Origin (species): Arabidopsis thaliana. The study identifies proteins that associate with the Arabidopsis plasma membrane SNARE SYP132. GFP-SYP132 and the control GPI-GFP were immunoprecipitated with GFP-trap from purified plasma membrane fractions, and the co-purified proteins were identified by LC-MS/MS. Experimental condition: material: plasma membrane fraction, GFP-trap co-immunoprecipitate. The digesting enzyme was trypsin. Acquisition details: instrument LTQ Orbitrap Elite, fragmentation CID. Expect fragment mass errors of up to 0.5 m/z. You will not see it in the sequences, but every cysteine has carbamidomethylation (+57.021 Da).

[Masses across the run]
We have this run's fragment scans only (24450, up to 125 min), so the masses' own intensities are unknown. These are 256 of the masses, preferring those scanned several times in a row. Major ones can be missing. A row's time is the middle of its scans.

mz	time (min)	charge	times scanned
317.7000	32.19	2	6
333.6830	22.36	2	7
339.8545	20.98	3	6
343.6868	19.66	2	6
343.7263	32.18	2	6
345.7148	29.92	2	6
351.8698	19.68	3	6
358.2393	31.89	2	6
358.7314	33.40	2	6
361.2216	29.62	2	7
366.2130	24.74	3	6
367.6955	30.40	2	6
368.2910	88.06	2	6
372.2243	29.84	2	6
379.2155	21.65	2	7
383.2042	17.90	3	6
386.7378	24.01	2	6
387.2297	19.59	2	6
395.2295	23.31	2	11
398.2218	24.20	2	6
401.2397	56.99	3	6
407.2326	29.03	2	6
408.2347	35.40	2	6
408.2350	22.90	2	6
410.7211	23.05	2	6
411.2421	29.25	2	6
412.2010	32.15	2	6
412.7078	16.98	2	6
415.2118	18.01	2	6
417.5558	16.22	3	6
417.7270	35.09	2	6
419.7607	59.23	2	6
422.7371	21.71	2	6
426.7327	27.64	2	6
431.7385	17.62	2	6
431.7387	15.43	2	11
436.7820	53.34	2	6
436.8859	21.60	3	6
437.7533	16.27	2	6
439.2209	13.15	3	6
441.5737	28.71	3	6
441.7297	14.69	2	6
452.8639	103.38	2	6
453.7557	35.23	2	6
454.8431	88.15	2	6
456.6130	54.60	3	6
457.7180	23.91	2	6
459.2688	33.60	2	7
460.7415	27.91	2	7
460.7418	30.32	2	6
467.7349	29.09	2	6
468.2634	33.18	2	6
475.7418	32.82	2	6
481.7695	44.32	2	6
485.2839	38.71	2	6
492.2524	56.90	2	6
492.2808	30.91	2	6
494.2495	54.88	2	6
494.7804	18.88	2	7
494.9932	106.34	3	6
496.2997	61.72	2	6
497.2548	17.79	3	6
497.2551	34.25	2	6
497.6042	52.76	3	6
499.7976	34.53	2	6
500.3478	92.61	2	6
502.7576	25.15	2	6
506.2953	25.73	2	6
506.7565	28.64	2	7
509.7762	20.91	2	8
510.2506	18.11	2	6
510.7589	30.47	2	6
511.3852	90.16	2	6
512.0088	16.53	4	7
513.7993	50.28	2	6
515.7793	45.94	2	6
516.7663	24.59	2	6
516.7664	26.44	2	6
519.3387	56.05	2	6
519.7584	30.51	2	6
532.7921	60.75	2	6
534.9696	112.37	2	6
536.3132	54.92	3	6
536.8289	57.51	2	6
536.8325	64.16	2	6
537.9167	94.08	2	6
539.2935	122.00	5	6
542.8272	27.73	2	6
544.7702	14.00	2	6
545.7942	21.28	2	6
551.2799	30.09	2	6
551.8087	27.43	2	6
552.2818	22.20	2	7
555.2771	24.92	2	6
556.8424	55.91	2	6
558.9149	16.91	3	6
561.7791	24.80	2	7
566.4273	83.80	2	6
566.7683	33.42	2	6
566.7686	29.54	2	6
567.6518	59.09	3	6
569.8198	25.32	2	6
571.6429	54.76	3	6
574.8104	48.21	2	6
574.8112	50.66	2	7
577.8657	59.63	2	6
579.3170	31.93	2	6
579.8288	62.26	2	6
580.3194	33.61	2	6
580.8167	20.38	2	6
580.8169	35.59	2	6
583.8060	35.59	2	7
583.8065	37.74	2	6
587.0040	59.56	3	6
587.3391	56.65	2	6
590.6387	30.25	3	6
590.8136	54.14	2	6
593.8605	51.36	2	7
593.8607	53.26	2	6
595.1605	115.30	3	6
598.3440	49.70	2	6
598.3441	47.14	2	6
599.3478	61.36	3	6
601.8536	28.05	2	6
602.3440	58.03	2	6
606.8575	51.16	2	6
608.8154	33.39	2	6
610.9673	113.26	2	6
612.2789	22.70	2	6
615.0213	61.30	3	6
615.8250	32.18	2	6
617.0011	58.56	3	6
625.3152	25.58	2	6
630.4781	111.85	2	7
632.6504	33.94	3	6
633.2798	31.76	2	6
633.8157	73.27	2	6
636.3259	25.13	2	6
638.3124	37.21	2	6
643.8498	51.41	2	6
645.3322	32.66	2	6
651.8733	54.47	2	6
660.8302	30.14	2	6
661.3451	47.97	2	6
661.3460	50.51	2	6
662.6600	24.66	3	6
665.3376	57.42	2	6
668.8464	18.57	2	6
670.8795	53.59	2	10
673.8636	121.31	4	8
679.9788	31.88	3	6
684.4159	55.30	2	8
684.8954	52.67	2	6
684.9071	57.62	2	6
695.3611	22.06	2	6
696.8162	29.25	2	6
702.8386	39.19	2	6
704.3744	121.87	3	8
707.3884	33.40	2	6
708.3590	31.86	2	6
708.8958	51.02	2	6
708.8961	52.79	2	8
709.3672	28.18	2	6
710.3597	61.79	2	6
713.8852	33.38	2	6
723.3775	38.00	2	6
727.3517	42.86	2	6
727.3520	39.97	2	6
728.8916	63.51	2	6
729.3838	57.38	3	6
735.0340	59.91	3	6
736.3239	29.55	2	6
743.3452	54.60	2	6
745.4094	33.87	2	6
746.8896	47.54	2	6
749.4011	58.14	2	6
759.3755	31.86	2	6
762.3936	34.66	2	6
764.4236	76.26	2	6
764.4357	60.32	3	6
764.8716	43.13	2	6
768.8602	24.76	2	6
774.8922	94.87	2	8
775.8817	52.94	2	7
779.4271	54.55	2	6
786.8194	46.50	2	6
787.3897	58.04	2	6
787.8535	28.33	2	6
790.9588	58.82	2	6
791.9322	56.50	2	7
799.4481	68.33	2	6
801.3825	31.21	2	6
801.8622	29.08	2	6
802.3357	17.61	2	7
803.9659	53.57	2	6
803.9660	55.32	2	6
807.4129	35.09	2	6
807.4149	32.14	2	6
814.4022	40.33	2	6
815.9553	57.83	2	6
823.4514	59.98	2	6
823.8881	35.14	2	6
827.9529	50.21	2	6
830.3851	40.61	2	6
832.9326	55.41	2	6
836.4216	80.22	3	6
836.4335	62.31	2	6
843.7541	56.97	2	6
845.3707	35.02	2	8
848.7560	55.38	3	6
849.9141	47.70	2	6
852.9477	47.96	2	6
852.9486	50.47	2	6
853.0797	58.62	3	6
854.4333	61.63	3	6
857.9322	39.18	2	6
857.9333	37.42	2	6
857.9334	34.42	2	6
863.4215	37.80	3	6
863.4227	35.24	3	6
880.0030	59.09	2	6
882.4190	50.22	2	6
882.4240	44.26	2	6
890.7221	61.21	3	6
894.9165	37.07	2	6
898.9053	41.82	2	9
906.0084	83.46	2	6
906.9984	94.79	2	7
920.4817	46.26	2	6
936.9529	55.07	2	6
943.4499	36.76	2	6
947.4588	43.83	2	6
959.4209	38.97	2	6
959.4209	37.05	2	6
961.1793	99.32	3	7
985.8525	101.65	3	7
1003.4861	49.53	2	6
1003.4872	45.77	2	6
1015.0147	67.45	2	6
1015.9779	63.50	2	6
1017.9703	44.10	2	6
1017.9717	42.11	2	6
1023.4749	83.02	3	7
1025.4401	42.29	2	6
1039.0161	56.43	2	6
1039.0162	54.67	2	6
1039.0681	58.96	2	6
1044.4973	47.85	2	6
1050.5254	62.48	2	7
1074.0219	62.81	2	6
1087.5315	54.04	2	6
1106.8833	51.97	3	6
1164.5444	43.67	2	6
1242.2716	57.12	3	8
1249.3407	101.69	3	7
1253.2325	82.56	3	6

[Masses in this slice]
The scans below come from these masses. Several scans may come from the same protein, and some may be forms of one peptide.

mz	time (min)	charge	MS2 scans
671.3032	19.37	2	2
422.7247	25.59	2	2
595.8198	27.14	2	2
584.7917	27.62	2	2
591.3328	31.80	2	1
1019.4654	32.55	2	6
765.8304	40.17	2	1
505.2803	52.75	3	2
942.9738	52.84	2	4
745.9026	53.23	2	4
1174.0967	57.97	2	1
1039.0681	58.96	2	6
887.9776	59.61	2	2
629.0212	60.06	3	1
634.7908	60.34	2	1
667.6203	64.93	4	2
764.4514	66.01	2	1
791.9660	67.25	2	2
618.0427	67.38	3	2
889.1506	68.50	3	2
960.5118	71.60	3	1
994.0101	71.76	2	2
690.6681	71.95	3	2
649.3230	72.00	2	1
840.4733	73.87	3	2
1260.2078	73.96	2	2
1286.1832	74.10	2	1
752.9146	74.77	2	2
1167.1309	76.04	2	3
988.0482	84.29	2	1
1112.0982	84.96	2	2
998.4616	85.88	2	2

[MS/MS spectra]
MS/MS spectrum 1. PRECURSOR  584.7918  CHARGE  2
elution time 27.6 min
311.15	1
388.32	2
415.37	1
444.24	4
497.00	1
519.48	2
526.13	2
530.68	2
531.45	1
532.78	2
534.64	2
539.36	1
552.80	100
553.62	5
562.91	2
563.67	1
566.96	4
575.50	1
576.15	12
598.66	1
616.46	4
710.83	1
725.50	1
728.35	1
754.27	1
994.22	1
Assigned peaks:
- 444.24: y(3)
- 576.15: p-H2O(2+)
- 616.46: y(5)
Top candidate: YM(ox)IEGDLRR, 98%
Protein: Small ribosomal subunit protein uS13c (RPS13, P42732)

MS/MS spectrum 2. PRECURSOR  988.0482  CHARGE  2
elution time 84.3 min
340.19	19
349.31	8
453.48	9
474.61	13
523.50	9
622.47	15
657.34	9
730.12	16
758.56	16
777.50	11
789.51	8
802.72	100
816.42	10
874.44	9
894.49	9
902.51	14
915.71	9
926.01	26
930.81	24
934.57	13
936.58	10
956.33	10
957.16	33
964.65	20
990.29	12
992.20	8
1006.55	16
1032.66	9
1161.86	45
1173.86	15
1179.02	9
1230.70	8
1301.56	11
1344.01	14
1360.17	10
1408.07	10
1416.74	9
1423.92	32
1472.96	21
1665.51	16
Assigned peaks:
- 802.72: y(8)
- 915.71: y(9)
- 1032.66: a(9)
- 1161.86: y(11)
- 1173.86: b(10)
- 1230.70: b(11)
- 1423.92: y(13)
Top candidate: VPIEIM(ox)DFVIGVLDSIAK, 90%
Protein: Divinyl chlorophyllide a 8-vinyl-reductase, chloroplastic (DVR, Q1H537)

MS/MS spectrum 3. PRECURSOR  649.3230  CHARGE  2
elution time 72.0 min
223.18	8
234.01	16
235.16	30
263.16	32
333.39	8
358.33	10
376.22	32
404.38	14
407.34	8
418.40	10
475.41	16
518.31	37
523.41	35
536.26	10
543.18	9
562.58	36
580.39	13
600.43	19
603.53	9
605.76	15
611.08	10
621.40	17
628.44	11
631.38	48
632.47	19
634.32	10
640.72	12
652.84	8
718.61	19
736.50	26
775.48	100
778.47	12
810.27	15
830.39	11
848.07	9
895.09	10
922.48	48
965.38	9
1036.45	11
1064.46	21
Assigned peaks:
- 234.01: y(2)
- 235.16: a(2)
- 263.16: b(2)
- 333.39: y(3)
- 358.33: b(3)-H2O
- 376.22: b(3)
- 404.38: y(4)
- 475.41: y(5)
- 518.31: y(11)(2+)
- 523.41: b(4)
- 562.58: y(6)
- 580.39: b(5)
- 640.72: p-H2O(2+)
- 718.61: y(8)
- 736.50: b(7)
- 775.48: y(9)
- 922.48: y(10)
- 965.38: b(10)
- 1064.46: b(11)
Top candidate: DFLM(ox)GGVSAAVSK, 99%
Protein: ADP,ATP carrier protein 1, mitochondrial (AAC1, P31167) (or a close relative)

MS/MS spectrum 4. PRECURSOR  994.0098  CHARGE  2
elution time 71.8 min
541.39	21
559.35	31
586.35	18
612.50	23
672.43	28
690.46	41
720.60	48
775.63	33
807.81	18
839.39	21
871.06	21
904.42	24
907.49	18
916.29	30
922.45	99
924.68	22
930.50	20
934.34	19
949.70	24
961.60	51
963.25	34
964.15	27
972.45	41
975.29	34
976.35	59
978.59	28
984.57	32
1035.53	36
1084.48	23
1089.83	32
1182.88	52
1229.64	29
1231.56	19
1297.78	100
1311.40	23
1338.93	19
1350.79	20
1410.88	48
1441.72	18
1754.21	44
Against scan 3, this peptide measures about 689.37 Da heavier. Recurring here: scan 3's y(9) and y(10). Shifted by that mass: scan 3's b(11) to 1754.21 (b(18) here).
Assigned peaks:
- 559.35: b(6)-H2O
- 672.43: b(7)-H2O
- 690.46: b(7)
- 775.63: y(9)
- 922.45: y(10)
- 924.68: a(9)
- 984.57: p-H2O(2+)
- 1035.53: y(11)
- 1182.88: y(12)
- 1297.78: y(13)
- 1410.88: y(14)
- 1754.21: b(18)
Top candidate: TGTGFLIDFLM(ox)GGVSAAVSK, 90%
Protein: ADP,ATP carrier protein 3, mitochondrial (AAC3, O49447)

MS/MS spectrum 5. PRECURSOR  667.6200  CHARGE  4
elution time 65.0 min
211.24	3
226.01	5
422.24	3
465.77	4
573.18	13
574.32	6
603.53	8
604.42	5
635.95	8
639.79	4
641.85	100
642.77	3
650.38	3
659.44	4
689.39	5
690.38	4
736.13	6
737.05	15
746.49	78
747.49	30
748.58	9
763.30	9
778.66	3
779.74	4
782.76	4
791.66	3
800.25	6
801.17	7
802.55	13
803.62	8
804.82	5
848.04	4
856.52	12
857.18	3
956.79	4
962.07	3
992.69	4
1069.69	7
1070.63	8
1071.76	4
Assigned peaks:
- 422.24: b(7)(2+)
- 573.18: y(10)(2+)
- 641.85: y(17)(3+)
- 689.39: y(6)
- 736.13: y(13)(2+)
- 746.49: b(6)
- 747.49: b(6) M+1
- 800.25: y(14)(2+)
- 802.55: y(7)
- 803.62: y(7) M+1
- 856.52: y(15)(2+) or y(22)(3+)
- 1069.69: b(9)
Top candidate: TIRYPDPLIKPNDTIKLDLEANK, 99%
Protein: Small ribosomal subunit protein eS4x (RPS4D, Q8VYK6)

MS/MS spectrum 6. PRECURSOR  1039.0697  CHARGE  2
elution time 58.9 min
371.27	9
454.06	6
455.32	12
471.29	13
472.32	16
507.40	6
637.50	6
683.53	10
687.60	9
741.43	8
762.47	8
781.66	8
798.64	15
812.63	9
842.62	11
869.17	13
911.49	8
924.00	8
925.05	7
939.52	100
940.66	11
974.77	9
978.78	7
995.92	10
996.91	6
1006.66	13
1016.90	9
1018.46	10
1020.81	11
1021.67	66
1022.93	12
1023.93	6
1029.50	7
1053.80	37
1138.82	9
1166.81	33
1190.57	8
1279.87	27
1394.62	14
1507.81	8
Assigned peaks:
- 455.32: b(4)
- 683.53: b(6)
- 781.66: b(7)-NH3
- 798.64: b(7)
- 842.62: y(7)
- 869.17: y(15)(2+)
- 911.49: b(8)
- 939.52: y(8)
- 940.66: y(8) M+1
- 1006.66: b(9)-H2O
- 1053.80: y(9)
- 1138.82: b(10)
- 1166.81: y(10)
- 1279.87: y(11)
- 1394.62: y(12)
- 1507.81: y(13)
Top candidate: VLQNDIDLLNPPAELEKR, 99%
Protein: Small ribosomal subunit protein eS27z (RPS27A, O64650) (or a close relative)

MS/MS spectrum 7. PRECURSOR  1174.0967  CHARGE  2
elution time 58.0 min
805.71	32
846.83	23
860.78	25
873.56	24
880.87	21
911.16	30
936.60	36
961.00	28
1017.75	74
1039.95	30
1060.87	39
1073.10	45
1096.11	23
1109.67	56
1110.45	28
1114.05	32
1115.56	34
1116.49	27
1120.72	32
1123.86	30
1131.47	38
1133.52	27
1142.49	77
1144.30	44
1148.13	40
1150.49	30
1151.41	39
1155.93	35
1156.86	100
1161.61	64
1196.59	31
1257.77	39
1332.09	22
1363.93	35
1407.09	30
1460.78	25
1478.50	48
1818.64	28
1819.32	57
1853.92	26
Assigned peaks:
- 1073.10: y(21)(2+)
- 1123.86: y(22)(2+)
- 1161.61: y(10)
- 1460.78: y(13)-H2O
- 1478.50: y(13)
- 1818.64: y(17)
- 1853.92: b(19)
Top candidate: TTGPATPAGDFGITPEQLVIM(ox)SK, 90%
Protein: Calcium-transporting ATPase 8, plasma membrane-type (ACA8, Q9LF79)

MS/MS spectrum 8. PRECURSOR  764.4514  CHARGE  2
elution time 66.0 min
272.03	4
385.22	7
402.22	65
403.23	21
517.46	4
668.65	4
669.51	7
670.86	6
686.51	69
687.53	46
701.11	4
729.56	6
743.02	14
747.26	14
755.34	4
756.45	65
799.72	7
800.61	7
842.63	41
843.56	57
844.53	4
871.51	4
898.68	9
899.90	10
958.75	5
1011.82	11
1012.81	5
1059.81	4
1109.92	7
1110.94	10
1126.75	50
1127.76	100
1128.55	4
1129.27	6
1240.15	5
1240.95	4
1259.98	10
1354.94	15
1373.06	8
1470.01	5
Assigned peaks:
- 402.22: y(3)
- 403.23: y(3) M+1
- 517.46: y(4)
- 669.51: b(6)-NH3
- 686.51: b(6)
- 729.56: y(6)
- 799.72: b(7)
- 842.63: y(7)
- 898.68: b(8)
- 1011.82: b(9)
- 1012.81: b(9) M+1
- 1126.75: b(10)
- 1354.94: y(12)-NH3
Top candidate: RLSLTDIVIDINR, 90%
Protein: Large ribosomal subunit protein eL14y (RPL14B, Q9T043) (or a close relative)

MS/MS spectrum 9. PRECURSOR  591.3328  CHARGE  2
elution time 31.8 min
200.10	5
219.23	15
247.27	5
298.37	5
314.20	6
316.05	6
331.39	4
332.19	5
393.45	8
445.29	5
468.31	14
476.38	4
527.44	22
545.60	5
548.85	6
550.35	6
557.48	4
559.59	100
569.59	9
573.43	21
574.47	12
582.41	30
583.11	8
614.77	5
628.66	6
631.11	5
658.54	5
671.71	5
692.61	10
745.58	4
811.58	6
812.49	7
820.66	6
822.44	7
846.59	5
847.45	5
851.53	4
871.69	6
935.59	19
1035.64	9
Assigned peaks:
- 219.23: a(2)
- 247.27: b(2)
- 331.39: y(3)
- 468.31: y(8)(2+)
- 527.44: y(5)-H2O
- 545.60: y(5)
- 582.41: p-H2O(2+)
- 692.61: y(6)
- 820.66: y(7)
- 851.53: b(7)
- 935.59: y(8)
- 1035.64: b(9)
Top candidate: FVDKM(ox)ITLAK, 99%
Protein: Large ribosomal subunit protein bL17c (RPL17, Q9M385)

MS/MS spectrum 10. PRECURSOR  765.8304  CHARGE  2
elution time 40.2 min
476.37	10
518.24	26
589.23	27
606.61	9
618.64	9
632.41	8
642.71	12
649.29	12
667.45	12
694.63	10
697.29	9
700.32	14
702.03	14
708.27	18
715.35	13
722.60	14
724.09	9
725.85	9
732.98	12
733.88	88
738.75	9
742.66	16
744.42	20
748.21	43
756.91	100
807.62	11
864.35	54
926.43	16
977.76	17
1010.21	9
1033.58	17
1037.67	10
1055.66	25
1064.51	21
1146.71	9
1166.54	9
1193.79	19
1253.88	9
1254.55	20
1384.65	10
Assigned peaks:
- 518.24: y(5)
- 589.23: y(6)
- 606.61: y(11)(2+)
- 649.29: b(6)-H2O
- 667.45: b(6)
- 756.91: p-H2O(2+)
- 864.35: y(8)
- 1064.51: y(10)
- 1166.54: b(11)-H2O
- 1384.65: b(13)
Top candidate: GFDM(ox)SLGW(diox)AGNAEK, 90%
Protein: Protein PLANT CADMIUM RESISTANCE 1 (PCR1, Q9LQU2)

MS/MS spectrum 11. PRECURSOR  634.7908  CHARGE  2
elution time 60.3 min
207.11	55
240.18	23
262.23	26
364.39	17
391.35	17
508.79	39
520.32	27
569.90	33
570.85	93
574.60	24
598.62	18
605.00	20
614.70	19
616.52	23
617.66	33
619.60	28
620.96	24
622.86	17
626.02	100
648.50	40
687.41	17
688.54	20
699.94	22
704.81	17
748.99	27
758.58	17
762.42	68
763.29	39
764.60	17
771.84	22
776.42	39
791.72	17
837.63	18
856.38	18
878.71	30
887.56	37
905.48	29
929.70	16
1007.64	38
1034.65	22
Assigned peaks:
- 207.11: a(2)
- 262.23: y(2)
- 364.39: b(3)
- 391.35: y(3)
- 520.32: y(4)
- 626.02: p-H2O(2+)
- 648.50: y(5)
- 776.42: y(6)
- 905.48: y(7)
- 1007.64: b(8)
- 1034.65: y(8)
Top candidate: SFEEQKEESR, 99%
Protein: Small ribosomal subunit protein uS15c (rps15, P56805)

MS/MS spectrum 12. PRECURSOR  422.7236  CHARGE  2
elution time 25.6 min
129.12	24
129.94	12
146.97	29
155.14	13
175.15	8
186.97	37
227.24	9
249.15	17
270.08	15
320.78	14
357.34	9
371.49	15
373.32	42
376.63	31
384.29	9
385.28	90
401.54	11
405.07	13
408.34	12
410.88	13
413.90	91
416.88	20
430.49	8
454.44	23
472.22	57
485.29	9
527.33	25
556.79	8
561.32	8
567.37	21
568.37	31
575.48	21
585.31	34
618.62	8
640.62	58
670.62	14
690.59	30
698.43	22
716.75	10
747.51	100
Assigned peaks:
- 129.12: y(1)-H2O
- 146.97: y(1)
- 155.14: b(2)
- 270.08: b(3)
- 357.34: b(4)
- 373.32: y(3)
- 413.90: p-H2O(2+)
- 472.22: b(5)
- 567.37: b(6)-H2O
- 575.48: y(5)
- 585.31: b(6)
- 690.59: y(6)
- 698.43: b(7)
- 747.51: y(7)
Top candidate: PGDSDIIK, 55%; PGDDTVLK, 45%
More than one peptide fits the precursor and some of the fragments.
Protein: Large ribosomal subunit protein eL30z (RPL30A, Q9C8F7) (or a close relative), if the peptide is right

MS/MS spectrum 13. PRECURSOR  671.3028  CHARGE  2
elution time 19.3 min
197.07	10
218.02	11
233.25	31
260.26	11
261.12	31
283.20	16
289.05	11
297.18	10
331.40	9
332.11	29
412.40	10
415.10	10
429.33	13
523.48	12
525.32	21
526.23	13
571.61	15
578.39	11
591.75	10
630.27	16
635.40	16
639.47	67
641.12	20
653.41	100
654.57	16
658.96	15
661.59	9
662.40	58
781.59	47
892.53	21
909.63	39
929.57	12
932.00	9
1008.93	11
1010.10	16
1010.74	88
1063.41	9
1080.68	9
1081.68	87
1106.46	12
Assigned peaks:
- 233.25: a(2)
- 261.12: b(2)
- 332.11: b(3)
- 523.48: y(5)
- 635.40: y(6)-NH3
- 662.40: p-H2O(2+)
- 781.59: y(7)
- 892.53: y(8)-NH3
- 909.63: y(8)
- 1010.74: y(9)
- 1081.68: y(10)
Top candidate: M(ox)IATQEEM(ox)SAAK, 99%
Protein: NADH dehydrogenase [ubiquinone] 1 beta subcomplex subunit 7 (At2g02050, Q9SKC9)

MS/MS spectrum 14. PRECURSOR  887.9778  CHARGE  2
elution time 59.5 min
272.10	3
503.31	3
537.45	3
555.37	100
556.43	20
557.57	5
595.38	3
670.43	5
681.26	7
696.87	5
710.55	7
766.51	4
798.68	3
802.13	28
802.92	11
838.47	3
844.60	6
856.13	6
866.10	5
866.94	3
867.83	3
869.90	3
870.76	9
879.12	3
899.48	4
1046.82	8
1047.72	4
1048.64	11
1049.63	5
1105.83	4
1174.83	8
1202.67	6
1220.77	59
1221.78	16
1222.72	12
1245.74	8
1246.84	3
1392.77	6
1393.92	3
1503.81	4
Assigned peaks:
- 272.10: y(2)
- 537.45: y(5)-H2O
- 555.37: y(5)
- 556.43: y(5) M+1
- 670.43: y(6)
- 696.87: y(12)(2+)
- 798.68: y(7)
- 802.13: y(14)(2+)
- 879.12: p-H2O(2+)
- 899.48: y(8)
- 1046.82: y(9)
- 1047.72: y(9) M+1
- 1105.83: b(10)
- 1174.83: y(10)
- 1202.67: b(11)-H2O
- 1220.77: b(11)
- 1221.78: b(11) M+1
- 1245.74: y(11)
- 1246.84: y(11) M+1
- 1392.77: y(12)
- 1393.92: y(12) M+1
- 1503.81: b(14)
Top candidate: TAPIFAQFTKDPSVPR, 99%
Protein: ATP synthase subunit O, mitochondrial (At5g13450, Q96251)

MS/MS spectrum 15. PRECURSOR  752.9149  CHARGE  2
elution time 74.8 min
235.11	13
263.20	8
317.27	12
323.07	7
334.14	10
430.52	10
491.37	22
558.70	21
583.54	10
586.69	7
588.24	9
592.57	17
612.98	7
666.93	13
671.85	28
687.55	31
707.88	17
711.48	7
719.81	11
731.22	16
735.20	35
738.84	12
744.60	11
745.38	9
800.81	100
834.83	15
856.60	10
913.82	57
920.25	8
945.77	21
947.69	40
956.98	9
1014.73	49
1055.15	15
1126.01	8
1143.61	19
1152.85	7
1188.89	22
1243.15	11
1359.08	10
Assigned peaks:
- 263.20: b(2)
- 317.27: y(3)
- 430.52: y(4)
- 491.37: b(4)
- 558.70: y(5)
- 592.57: b(5)
- 612.98: y(11)-H2O(2+)
- 671.85: y(6)
- 687.55: b(6)-H2O
- 800.81: y(7)
- 834.83: b(7)
- 913.82: y(8)
- 947.69: b(8)
- 1014.73: y(9)
- 1188.89: b(10)
- 1243.15: y(11)
- 1359.08: b(12)
Top candidate: N(deam)FVETIELQIGLK, 98%
Protein: Large ribosomal subunit protein uL1z (RPL10AA, Q8VZB9)

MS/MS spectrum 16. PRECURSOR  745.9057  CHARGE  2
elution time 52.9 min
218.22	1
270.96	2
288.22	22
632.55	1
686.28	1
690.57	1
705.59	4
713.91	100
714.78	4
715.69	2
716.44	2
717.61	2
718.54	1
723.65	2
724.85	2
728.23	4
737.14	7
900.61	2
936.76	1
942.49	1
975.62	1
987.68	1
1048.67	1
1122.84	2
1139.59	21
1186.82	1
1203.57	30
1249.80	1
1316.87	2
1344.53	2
Assigned peaks:
- 288.22: y(2)
- 690.57: b(6)
- 737.14: p-H2O(2+)
- 900.61: b(8)
- 987.68: b(9)
- 1203.57: b(11)
Top candidate: RVIM(ox)SSPLSTDLR, 99%
Protein: Large ribosomal subunit protein uL24z (RPL26A, P51414)

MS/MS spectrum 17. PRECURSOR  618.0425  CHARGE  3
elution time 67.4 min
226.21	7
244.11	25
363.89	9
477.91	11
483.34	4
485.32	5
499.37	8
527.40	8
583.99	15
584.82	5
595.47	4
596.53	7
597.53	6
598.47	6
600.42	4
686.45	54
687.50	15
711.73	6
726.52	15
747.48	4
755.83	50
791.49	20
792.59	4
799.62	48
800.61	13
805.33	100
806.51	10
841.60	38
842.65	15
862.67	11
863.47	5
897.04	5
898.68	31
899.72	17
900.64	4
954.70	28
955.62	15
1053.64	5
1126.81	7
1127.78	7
Against scan 8, this peptide measures about 324.22 Da heavier. Shared peaks include that scan's b(6), b(7), b(8) and b(10). Moved by the same mass: that scan's y(3) to 726.52 (y(6) here), y(4) to 841.60 (y(7) here), y(6) to 1053.64 (y(9) here).
Assigned peaks:
- 226.21: y(2)-H2O
- 244.11: y(2)
- 363.89: y(6)(2+)
- 477.91: y(8)(2+)
- 499.37: y(4)
- 527.40: y(9)(2+)
- 583.99: y(10)(2+)
- 595.47: y(5)-H2O
- 686.45: b(6)
- 687.50: b(6) M+1
- 726.52: y(6)
- 755.83: b(13)(2+)
- 799.62: b(7)
- 800.61: b(7) M+1
- 805.33: b(14)(2+)
- 841.60: y(7)
- 842.65: y(7) M+1
- 898.68: b(8)
- 899.72: b(8) M+1
- 954.70: y(8)
- 955.62: y(8) M+1
- 1053.64: y(9)
- 1126.81: b(10)
Top candidate: RLSLTDIVIDINRVPK, 90%
Protein: Large ribosomal subunit protein eL14y (RPL14B, Q9T043) (or a close relative)

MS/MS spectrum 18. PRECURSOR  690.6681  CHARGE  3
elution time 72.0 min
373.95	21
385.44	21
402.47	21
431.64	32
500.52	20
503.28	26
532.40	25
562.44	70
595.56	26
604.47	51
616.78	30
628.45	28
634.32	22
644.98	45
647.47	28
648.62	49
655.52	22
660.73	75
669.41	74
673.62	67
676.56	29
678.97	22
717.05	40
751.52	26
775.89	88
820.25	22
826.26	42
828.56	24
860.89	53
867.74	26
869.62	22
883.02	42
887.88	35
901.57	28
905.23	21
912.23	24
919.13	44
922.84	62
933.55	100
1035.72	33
Assigned peaks:
- 402.47: b(4)-H2O
- 562.44: y(6)
- 648.62: b(11)(2+)
- 660.73: y(13)(2+)
- 717.05: y(14)(2+)
- 751.52: b(7)
- 775.89: y(9)
- 826.26: y(16)(2+)
- 860.89: b(17)-H2O(2+)
- 869.62: b(17)(2+)
- 883.02: y(17)(2+)
- 919.13: b(18)(2+)
- 922.84: y(10)
- 933.55: y(18)(2+)
- 1035.72: b(9) or y(11)
Top candidate: GFTNFALDFLM(ox)GGVSAAVSK + a sodium ion in place of a proton (+21.982 Da) (site open), 40%
Protein: ADP,ATP carrier protein 1, mitochondrial (AAC1, P31167), if the peptide is right

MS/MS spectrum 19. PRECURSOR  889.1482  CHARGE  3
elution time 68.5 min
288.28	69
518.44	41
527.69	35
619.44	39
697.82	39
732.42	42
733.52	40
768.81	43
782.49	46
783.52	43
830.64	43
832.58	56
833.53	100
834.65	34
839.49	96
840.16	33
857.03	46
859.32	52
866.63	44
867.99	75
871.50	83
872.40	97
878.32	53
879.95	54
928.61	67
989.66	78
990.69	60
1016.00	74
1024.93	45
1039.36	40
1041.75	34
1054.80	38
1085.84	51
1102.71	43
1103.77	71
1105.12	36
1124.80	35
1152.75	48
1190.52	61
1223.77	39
Assigned peaks:
- 288.28: y(2)
- 518.44: y(4)
- 619.44: y(5)
- 697.82: b(12)(2+)
- 732.42: y(6)
- 782.49: b(14)(2+)
- 833.53: y(7)
- 834.65: y(7) M+1
- 989.66: y(9)
- 990.69: y(9) M+1
- 1016.00: y(19)(2+)
- 1102.71: y(10)
- 1152.75: b(10)
Top candidate: LVEFM(ox)TGKDDKIAVLVGTITDDLR, 75%
Protein: Large ribosomal subunit protein eL18x (RPL18C, Q940B0), if the peptide is right

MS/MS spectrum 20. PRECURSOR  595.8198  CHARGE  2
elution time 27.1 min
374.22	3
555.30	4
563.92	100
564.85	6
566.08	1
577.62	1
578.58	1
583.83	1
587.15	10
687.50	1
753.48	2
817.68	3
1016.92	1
Assigned peaks:
- 587.15: p-H2O(2+)
- 817.68: b(7)
Top candidate: RM(ox)SLLAEAQR, 90%
Protein: Large ribosomal subunit protein uL4z (RPL4A, Q9SF40)

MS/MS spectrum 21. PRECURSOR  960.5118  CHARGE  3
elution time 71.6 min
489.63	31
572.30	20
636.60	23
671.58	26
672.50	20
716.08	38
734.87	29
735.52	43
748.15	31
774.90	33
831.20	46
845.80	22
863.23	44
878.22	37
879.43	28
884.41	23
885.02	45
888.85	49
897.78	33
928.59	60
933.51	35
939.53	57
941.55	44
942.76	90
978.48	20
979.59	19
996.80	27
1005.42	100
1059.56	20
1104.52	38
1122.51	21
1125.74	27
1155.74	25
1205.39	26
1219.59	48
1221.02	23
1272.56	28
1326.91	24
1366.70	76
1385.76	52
Assigned peaks:
- 636.60: y(6) or b(11)(2+)
- 716.08: b(19)(3+)
- 735.52: y(7)
- 748.15: y(14)(2+)
- 831.20: b(14)(2+)
- 878.22: y(16)(2+)
- 888.85: b(15)(2+)
- 942.76: y(17)(2+)
- 978.48: b(9)-H2O
- 996.80: b(9)
- 1005.42: y(10)
- 1104.52: y(11)
- 1122.51: b(20)(2+)
- 1125.74: b(10)
- 1205.39: y(22)(2+)
- 1219.59: y(12)
- 1272.56: b(11)
- 1366.70: y(13)
- 1385.76: b(12)
Top candidate: LDLEANKIVEFIKFDVGNVVM(ox)VTGGR, 99%
Protein: Small ribosomal subunit protein eS4x (RPS4D, Q8VYK6)

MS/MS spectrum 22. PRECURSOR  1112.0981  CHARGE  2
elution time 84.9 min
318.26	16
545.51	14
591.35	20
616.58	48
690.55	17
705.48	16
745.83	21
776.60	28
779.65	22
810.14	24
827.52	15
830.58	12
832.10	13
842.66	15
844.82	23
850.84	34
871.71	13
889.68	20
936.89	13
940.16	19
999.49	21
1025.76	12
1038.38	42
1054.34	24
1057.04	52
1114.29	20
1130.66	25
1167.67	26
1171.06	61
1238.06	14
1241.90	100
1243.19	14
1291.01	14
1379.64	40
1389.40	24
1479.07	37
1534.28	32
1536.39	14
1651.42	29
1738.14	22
Assigned peaks:
- 545.51: y(5) or a(6)
- 616.58: y(6)
- 745.83: y(7)
- 844.82: y(8)
- 999.49: y(19)(2+)
- 1025.76: a(10)
- 1057.04: y(10)
- 1167.67: b(11)
- 1171.06: y(11)
- 1241.90: y(12)
- 1379.64: b(13)
- 1479.07: b(14)
- 1738.14: y(16)
Top candidate: LISGDSDFFANLVVEAVLSVK, 90%
Protein: T-complex protein 1 subunit alpha (CCT1, P28769)

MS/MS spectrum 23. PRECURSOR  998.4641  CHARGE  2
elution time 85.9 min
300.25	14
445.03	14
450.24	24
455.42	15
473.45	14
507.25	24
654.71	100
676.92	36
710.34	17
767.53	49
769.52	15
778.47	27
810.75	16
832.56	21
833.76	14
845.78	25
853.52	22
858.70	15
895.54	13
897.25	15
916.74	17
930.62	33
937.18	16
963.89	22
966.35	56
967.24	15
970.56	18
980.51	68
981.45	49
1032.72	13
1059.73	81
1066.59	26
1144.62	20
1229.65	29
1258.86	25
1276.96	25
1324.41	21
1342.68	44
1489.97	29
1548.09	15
Assigned peaks:
- 450.24: y(3)
- 507.25: y(4)
- 654.71: y(5)
- 767.53: y(6)
- 930.62: y(7)
- 1059.73: y(8)
- 1066.59: b(9)
- 1229.65: b(10)
- 1342.68: b(11)
- 1489.97: b(12)
- 1548.09: y(12)
Top candidate: DADM(ox)FDLLEYIFGFQR, 90%
Protein: Callose synthase 10 (CALS10, Q9SJM0)

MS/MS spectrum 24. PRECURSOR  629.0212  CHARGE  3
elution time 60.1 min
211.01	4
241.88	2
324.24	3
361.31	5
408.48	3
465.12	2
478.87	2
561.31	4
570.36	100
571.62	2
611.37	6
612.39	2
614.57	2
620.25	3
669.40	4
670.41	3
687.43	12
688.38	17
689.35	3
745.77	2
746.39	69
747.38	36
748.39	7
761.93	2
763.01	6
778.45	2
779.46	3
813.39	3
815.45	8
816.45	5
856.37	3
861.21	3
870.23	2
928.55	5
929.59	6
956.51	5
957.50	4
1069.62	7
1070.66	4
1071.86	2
Assigned peaks:
- 361.31: y(3)
- 478.87: b(8)(2+)
- 570.36: y(10)(2+)
- 688.38: y(6)
- 689.35: y(6) M+1
- 746.39: b(6)
- 747.38: b(6) M+1
- 763.01: b(13)(2+)
- 813.39: b(14)(2+)
- 815.45: a(7)
- 870.23: b(15)(2+)
- 929.59: y(8)
- 956.51: b(8)
- 1069.62: b(9)
- 1070.66: b(9) M+1
Top candidate: TIRYPDPLIKPN(deam)DTIK, 70%
Protein: Small ribosomal subunit protein eS4z (RPS4A, Q93VH9) (or a close relative), if the peptide is right

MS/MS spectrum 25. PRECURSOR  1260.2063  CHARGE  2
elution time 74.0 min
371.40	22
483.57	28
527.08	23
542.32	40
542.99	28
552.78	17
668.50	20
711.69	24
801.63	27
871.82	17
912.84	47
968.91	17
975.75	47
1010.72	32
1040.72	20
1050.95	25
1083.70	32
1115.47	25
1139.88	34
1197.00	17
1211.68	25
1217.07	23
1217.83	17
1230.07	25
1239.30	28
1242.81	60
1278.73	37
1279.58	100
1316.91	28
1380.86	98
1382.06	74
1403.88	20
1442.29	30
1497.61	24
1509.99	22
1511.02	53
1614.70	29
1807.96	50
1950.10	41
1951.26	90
Assigned peaks:
- 542.32: a(7)
- 975.75: y(19)(2+)
- 1010.72: b(11)
- 1083.70: y(11)
- 1380.86: y(14)
- 1509.99: y(15)
- 1950.10: y(19)
Top candidate: AGATAVVPETLEPSLQLAAAVLAQAK, 60%
Protein: K(+) efflux antiporter 1, chloroplastic (KEA1, Q9ZTZ7) (or a close relative), if the peptide is right

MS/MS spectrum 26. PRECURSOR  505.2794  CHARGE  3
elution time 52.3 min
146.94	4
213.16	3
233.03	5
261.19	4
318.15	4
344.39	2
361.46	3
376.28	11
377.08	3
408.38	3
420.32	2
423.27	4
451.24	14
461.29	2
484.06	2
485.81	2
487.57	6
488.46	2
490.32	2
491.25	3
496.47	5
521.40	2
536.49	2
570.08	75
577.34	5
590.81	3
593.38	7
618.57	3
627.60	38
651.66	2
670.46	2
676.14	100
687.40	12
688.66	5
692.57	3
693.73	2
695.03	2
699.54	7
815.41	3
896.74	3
Assigned peaks:
- 261.19: b(2)
- 361.46: y(3)
- 376.28: b(3)
- 408.38: y(7)(2+)
- 451.24: y(12)(3+)
- 521.40: y(9)(2+)
- 570.08: y(10)(2+)
- 577.34: b(10)(2+)
- 627.60: y(11)(2+)
- 676.14: y(12)(2+)
- 687.40: y(6)
- 699.54: b(6)
- 815.41: y(7)
Top candidate: YPDPLIKPNDTIK, 99%
Protein: Small ribosomal subunit protein eS4z (RPS4A, Q93VH9) (or a close relative)

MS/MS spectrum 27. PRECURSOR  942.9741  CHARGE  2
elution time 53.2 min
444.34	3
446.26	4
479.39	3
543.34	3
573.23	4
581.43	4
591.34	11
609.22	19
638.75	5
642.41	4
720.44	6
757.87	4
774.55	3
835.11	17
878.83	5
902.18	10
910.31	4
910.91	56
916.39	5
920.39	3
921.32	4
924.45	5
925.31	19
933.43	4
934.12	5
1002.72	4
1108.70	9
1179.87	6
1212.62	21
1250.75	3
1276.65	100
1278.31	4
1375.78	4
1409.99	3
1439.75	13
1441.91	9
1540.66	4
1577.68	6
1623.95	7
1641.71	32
Assigned peaks:
- 444.34: y(4)
- 446.26: b(4)
- 543.34: y(5)
- 591.34: b(5)-H2O
- 609.22: b(5)
- 642.41: y(6)
- 720.44: y(13)(2+)
- 835.11: y(15)(2+)
- 934.12: p-H2O(2+)
- 1108.70: y(10)
- 1276.65: y(12)
- 1439.75: y(13)
- 1441.91: b(13)
- 1540.66: y(14)
- 1623.95: b(15)-H2O
- 1641.71: b(15)
Top candidate: TDKTYPAGFM(ox)DVVSIPK, 99%
Protein: Small ribosomal subunit protein eS4z (RPS4A, Q93VH9) (or a close relative)

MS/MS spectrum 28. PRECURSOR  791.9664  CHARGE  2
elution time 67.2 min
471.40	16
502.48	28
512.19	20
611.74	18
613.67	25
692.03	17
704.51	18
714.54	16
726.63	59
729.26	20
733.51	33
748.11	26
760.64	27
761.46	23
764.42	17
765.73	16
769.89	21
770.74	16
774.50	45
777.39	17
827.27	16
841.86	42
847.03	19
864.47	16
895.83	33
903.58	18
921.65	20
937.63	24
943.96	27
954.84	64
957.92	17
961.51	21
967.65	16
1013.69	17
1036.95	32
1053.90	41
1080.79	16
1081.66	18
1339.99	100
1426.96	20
Against scan 17, the neutral mass is about 269.19 Da lighter. Recurring here: that scan's y(6), y(7), y(8) and y(9).
Assigned peaks:
- 502.48: a(5)
- 611.74: b(6)-H2O
- 613.67: y(5)
- 692.03: y(12)(2+)
- 726.63: y(6)
- 841.86: y(7)
- 954.84: y(8)
- 1053.90: y(9)
- 1339.99: b(12)
Top candidate: SLTDIVIDINRVPK, 90%
Protein: Large ribosomal subunit protein eL14y (RPL14B, Q9T043) (or a close relative)

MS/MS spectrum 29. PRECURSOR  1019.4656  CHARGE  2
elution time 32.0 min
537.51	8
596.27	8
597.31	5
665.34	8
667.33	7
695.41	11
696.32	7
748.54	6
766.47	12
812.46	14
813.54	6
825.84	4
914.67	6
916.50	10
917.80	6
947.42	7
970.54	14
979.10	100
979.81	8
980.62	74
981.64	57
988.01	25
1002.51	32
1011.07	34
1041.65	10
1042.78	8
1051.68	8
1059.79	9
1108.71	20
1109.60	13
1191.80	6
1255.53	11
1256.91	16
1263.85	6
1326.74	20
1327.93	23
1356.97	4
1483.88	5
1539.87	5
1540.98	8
Assigned peaks:
- 537.51: y(5)
- 596.27: b(6)-NH3
- 665.34: y(6)
- 695.41: b(7)-NH3
- 766.47: b(8)-NH3
- 812.46: y(7)
- 813.54: y(7) M+1
- 970.54: b(10)-NH3
- 980.62: y(9)
- 981.64: y(9) M+1
- 1041.65: b(11)-NH3
- 1042.78: b(11)-NH3 M+1
- 1051.68: y(10)
- 1108.71: y(11)
- 1109.60: y(11) M+1
- 1255.53: y(12)
- 1326.74: y(13)
- 1483.88: b(15)-H2O
- 1539.87: y(16)
- 1540.98: b(16)-H2O
Top candidate: QQNQGGVAM(ox)GAPAFQGGM(ox)TR, 90%
Protein: Protein PLANT CADMIUM RESISTANCE 1 (PCR1, Q9LQU2)

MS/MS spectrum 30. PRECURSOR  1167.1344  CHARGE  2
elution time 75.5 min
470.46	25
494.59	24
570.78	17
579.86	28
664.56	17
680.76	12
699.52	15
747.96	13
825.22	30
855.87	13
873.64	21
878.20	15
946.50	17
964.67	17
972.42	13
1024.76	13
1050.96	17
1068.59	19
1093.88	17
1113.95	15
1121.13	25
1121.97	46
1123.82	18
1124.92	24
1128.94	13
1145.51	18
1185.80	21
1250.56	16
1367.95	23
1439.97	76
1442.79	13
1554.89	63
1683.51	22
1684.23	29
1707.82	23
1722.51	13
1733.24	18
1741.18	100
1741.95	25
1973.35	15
Assigned peaks:
- 494.59: b(5)
- 664.56: y(6)
- 1050.96: y(9)
- 1121.97: y(10)
- 1439.97: y(13)
- 1554.89: y(14)
- 1684.23: y(15)
- 1741.18: y(16)
Top candidate: VPIALVGEN(deam)GNFASWLYIAAVK, 85%
Protein: ATP synthase subunit O, mitochondrial (At5g13450, Q96251)

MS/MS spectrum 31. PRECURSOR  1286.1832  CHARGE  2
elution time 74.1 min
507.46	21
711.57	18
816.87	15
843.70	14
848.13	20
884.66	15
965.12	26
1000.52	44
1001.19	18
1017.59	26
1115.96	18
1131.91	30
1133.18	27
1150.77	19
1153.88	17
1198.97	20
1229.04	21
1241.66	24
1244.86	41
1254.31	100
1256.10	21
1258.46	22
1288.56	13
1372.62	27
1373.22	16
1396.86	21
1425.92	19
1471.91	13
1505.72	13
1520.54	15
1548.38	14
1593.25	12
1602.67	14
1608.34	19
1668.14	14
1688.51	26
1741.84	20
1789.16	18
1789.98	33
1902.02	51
Assigned peaks:
- 884.66: b(9)
- 1000.52: y(9)-NH3
- 1017.59: y(9)
- 1244.86: y(11)
- 1372.62: y(13)
- 1789.16: y(17)
- 1902.02: y(18)
Top candidate: VGELTGLLTSDLGALNSIVNDNISR, 90%
Protein: ABC transporter B family member 28 (ABCB28, Q8LPQ6)

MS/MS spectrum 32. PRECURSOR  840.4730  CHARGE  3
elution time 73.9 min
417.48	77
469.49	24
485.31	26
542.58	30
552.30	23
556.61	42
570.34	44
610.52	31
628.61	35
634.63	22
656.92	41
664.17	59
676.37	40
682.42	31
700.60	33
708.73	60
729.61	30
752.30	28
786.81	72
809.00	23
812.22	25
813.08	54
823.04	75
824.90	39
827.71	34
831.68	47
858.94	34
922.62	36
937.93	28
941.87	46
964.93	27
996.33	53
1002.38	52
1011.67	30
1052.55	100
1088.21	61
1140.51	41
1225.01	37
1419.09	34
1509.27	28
Assigned peaks:
- 417.48: y(4)
- 542.58: y(11)(2+) or a(7)
- 552.30: b(7)-H2O
- 570.34: b(7)
- 700.60: y(7)
- 812.22: y(16)(2+)
- 1052.55: b(22)(2+)
- 1225.01: y(25)(2+)
Top candidate: AGATAVVPETLEPSLQLAAAVLAQAK, 55%
Protein: K(+) efflux antiporter 1, chloroplastic (KEA1, Q9ZTZ7) (or a close relative), if the peptide is right

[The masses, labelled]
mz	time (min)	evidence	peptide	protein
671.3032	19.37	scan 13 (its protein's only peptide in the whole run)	M(ox)IATQEEM(ox)SAAK	At2g02050 (rests on one peptide)
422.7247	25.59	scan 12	PGDSDIIK (uncertain)	RPL30A (or a close relative), if the peptide is right
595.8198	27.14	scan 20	RM(ox)SLLAEAQR	RPL4A
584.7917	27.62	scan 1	YM(ox)IEGDLRR	RPS13
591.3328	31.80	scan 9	FVDKM(ox)ITLAK	RPL17
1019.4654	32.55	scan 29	QQNQGGVAM(ox)GAPAFQGGM(ox)TR	PCR1
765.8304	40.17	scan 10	GFDM(ox)SLGW(diox)AGNAEK	PCR1
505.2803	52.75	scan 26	YPDPLIKPNDTIK	RPS4A (or a close relative)
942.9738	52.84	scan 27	TDKTYPAGFM(ox)DVVSIPK	RPS4A (or a close relative)
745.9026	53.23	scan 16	RVIM(ox)SSPLSTDLR	RPL26A
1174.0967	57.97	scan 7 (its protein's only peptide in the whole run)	TTGPATPAGDFGITPEQLVIM(ox)SK	ACA8 (rests on one peptide)
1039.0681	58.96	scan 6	VLQNDIDLLNPPAELEKR	RPS27A (or a close relative)
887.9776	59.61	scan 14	TAPIFAQFTKDPSVPR	At5g13450
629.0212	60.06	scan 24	TIRYPDPLIKPN(deam)DTIK (uncertain)	RPS4A (or a close relative), if the peptide is right
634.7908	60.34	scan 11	SFEEQKEESR	rps15
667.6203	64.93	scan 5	TIRYPDPLIKPNDTIKLDLEANK	RPS4D
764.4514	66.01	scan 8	RLSLTDIVIDINR	RPL14B (or a close relative)
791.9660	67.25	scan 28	SLTDIVIDINRVPK	RPL14B (or a close relative)
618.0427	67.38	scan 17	RLSLTDIVIDINRVPK	RPL14B (or a close relative)
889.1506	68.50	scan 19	LVEFM(ox)TGKDDKIAVLVGTITDDLR (uncertain)	RPL18C, if the peptide is right
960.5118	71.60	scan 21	LDLEANKIVEFIKFDVGNVVM(ox)VTGGR	RPS4D
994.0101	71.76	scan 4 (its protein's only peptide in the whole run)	TGTGFLIDFLM(ox)GGVSAAVSK	AAC3 (rests on one peptide)
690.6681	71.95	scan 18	GFTNFALDFLM(ox)GGVSAAVSK and a sodium ion in place of a proton (+21.982 Da), position not fixed by the fragments (only a guess)	AAC1, if the peptide is right
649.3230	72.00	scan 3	DFLM(ox)GGVSAAVSK	AAC1 (or a close relative)
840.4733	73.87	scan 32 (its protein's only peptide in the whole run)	AGATAVVPETLEPSLQLAAAVLAQAK (uncertain)	KEA1 (or a close relative), if the peptide is right (rests on one peptide)
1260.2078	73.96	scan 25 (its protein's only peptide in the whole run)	AGATAVVPETLEPSLQLAAAVLAQAK (uncertain)	KEA1 (or a close relative), if the peptide is right (rests on one peptide)
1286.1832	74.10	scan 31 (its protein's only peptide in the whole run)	VGELTGLLTSDLGALNSIVNDNISR	ABCB28 (rests on one peptide)
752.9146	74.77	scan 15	N(deam)FVETIELQIGLK	RPL10AA
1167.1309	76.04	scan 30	VPIALVGEN(deam)GNFASWLYIAAVK	At5g13450
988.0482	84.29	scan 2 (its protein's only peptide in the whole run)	VPIEIM(ox)DFVIGVLDSIAK	DVR (rests on one peptide)
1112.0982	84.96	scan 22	LISGDSDFFANLVVEAVLSVK	CCT1
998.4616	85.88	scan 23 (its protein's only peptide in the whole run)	DADM(ox)FDLLEYIFGFQR	CALS10 (rests on one peptide)

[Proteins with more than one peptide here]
- Scans 5 and 21: 2 peptides of Small ribosomal subunit protein eS4x (RPS4D, Q8VYK6). These scans cover residues 146-187 of its 262 residues.
- Scans 8, 17 and 28: 3 peptides of Large ribosomal subunit protein eL14y (RPL14B, Q9T043). These scans cover residues 52-67 of its 134 residues. Each could also come from a close relative.
- Scans 10 and 29: 2 peptides of Protein PLANT CADMIUM RESISTANCE 1 (PCR1, Q9LQU2). These scans cover residues 118-151 of its 151 residues.
- Scans 14 and 30: 2 peptides of ATP synthase subunit O, mitochondrial (At5g13450, Q96251). These scans cover residues 49-70 and 90-105 of its 238 residues.
- Scans 26 and 27: 2 peptides of Small ribosomal subunit protein eS4z (RPS4A, Q93VH9). These scans cover residues 78-94 and 149-161 of its 261 residues. Each could also come from a close relative. Scan 24 may belong here too.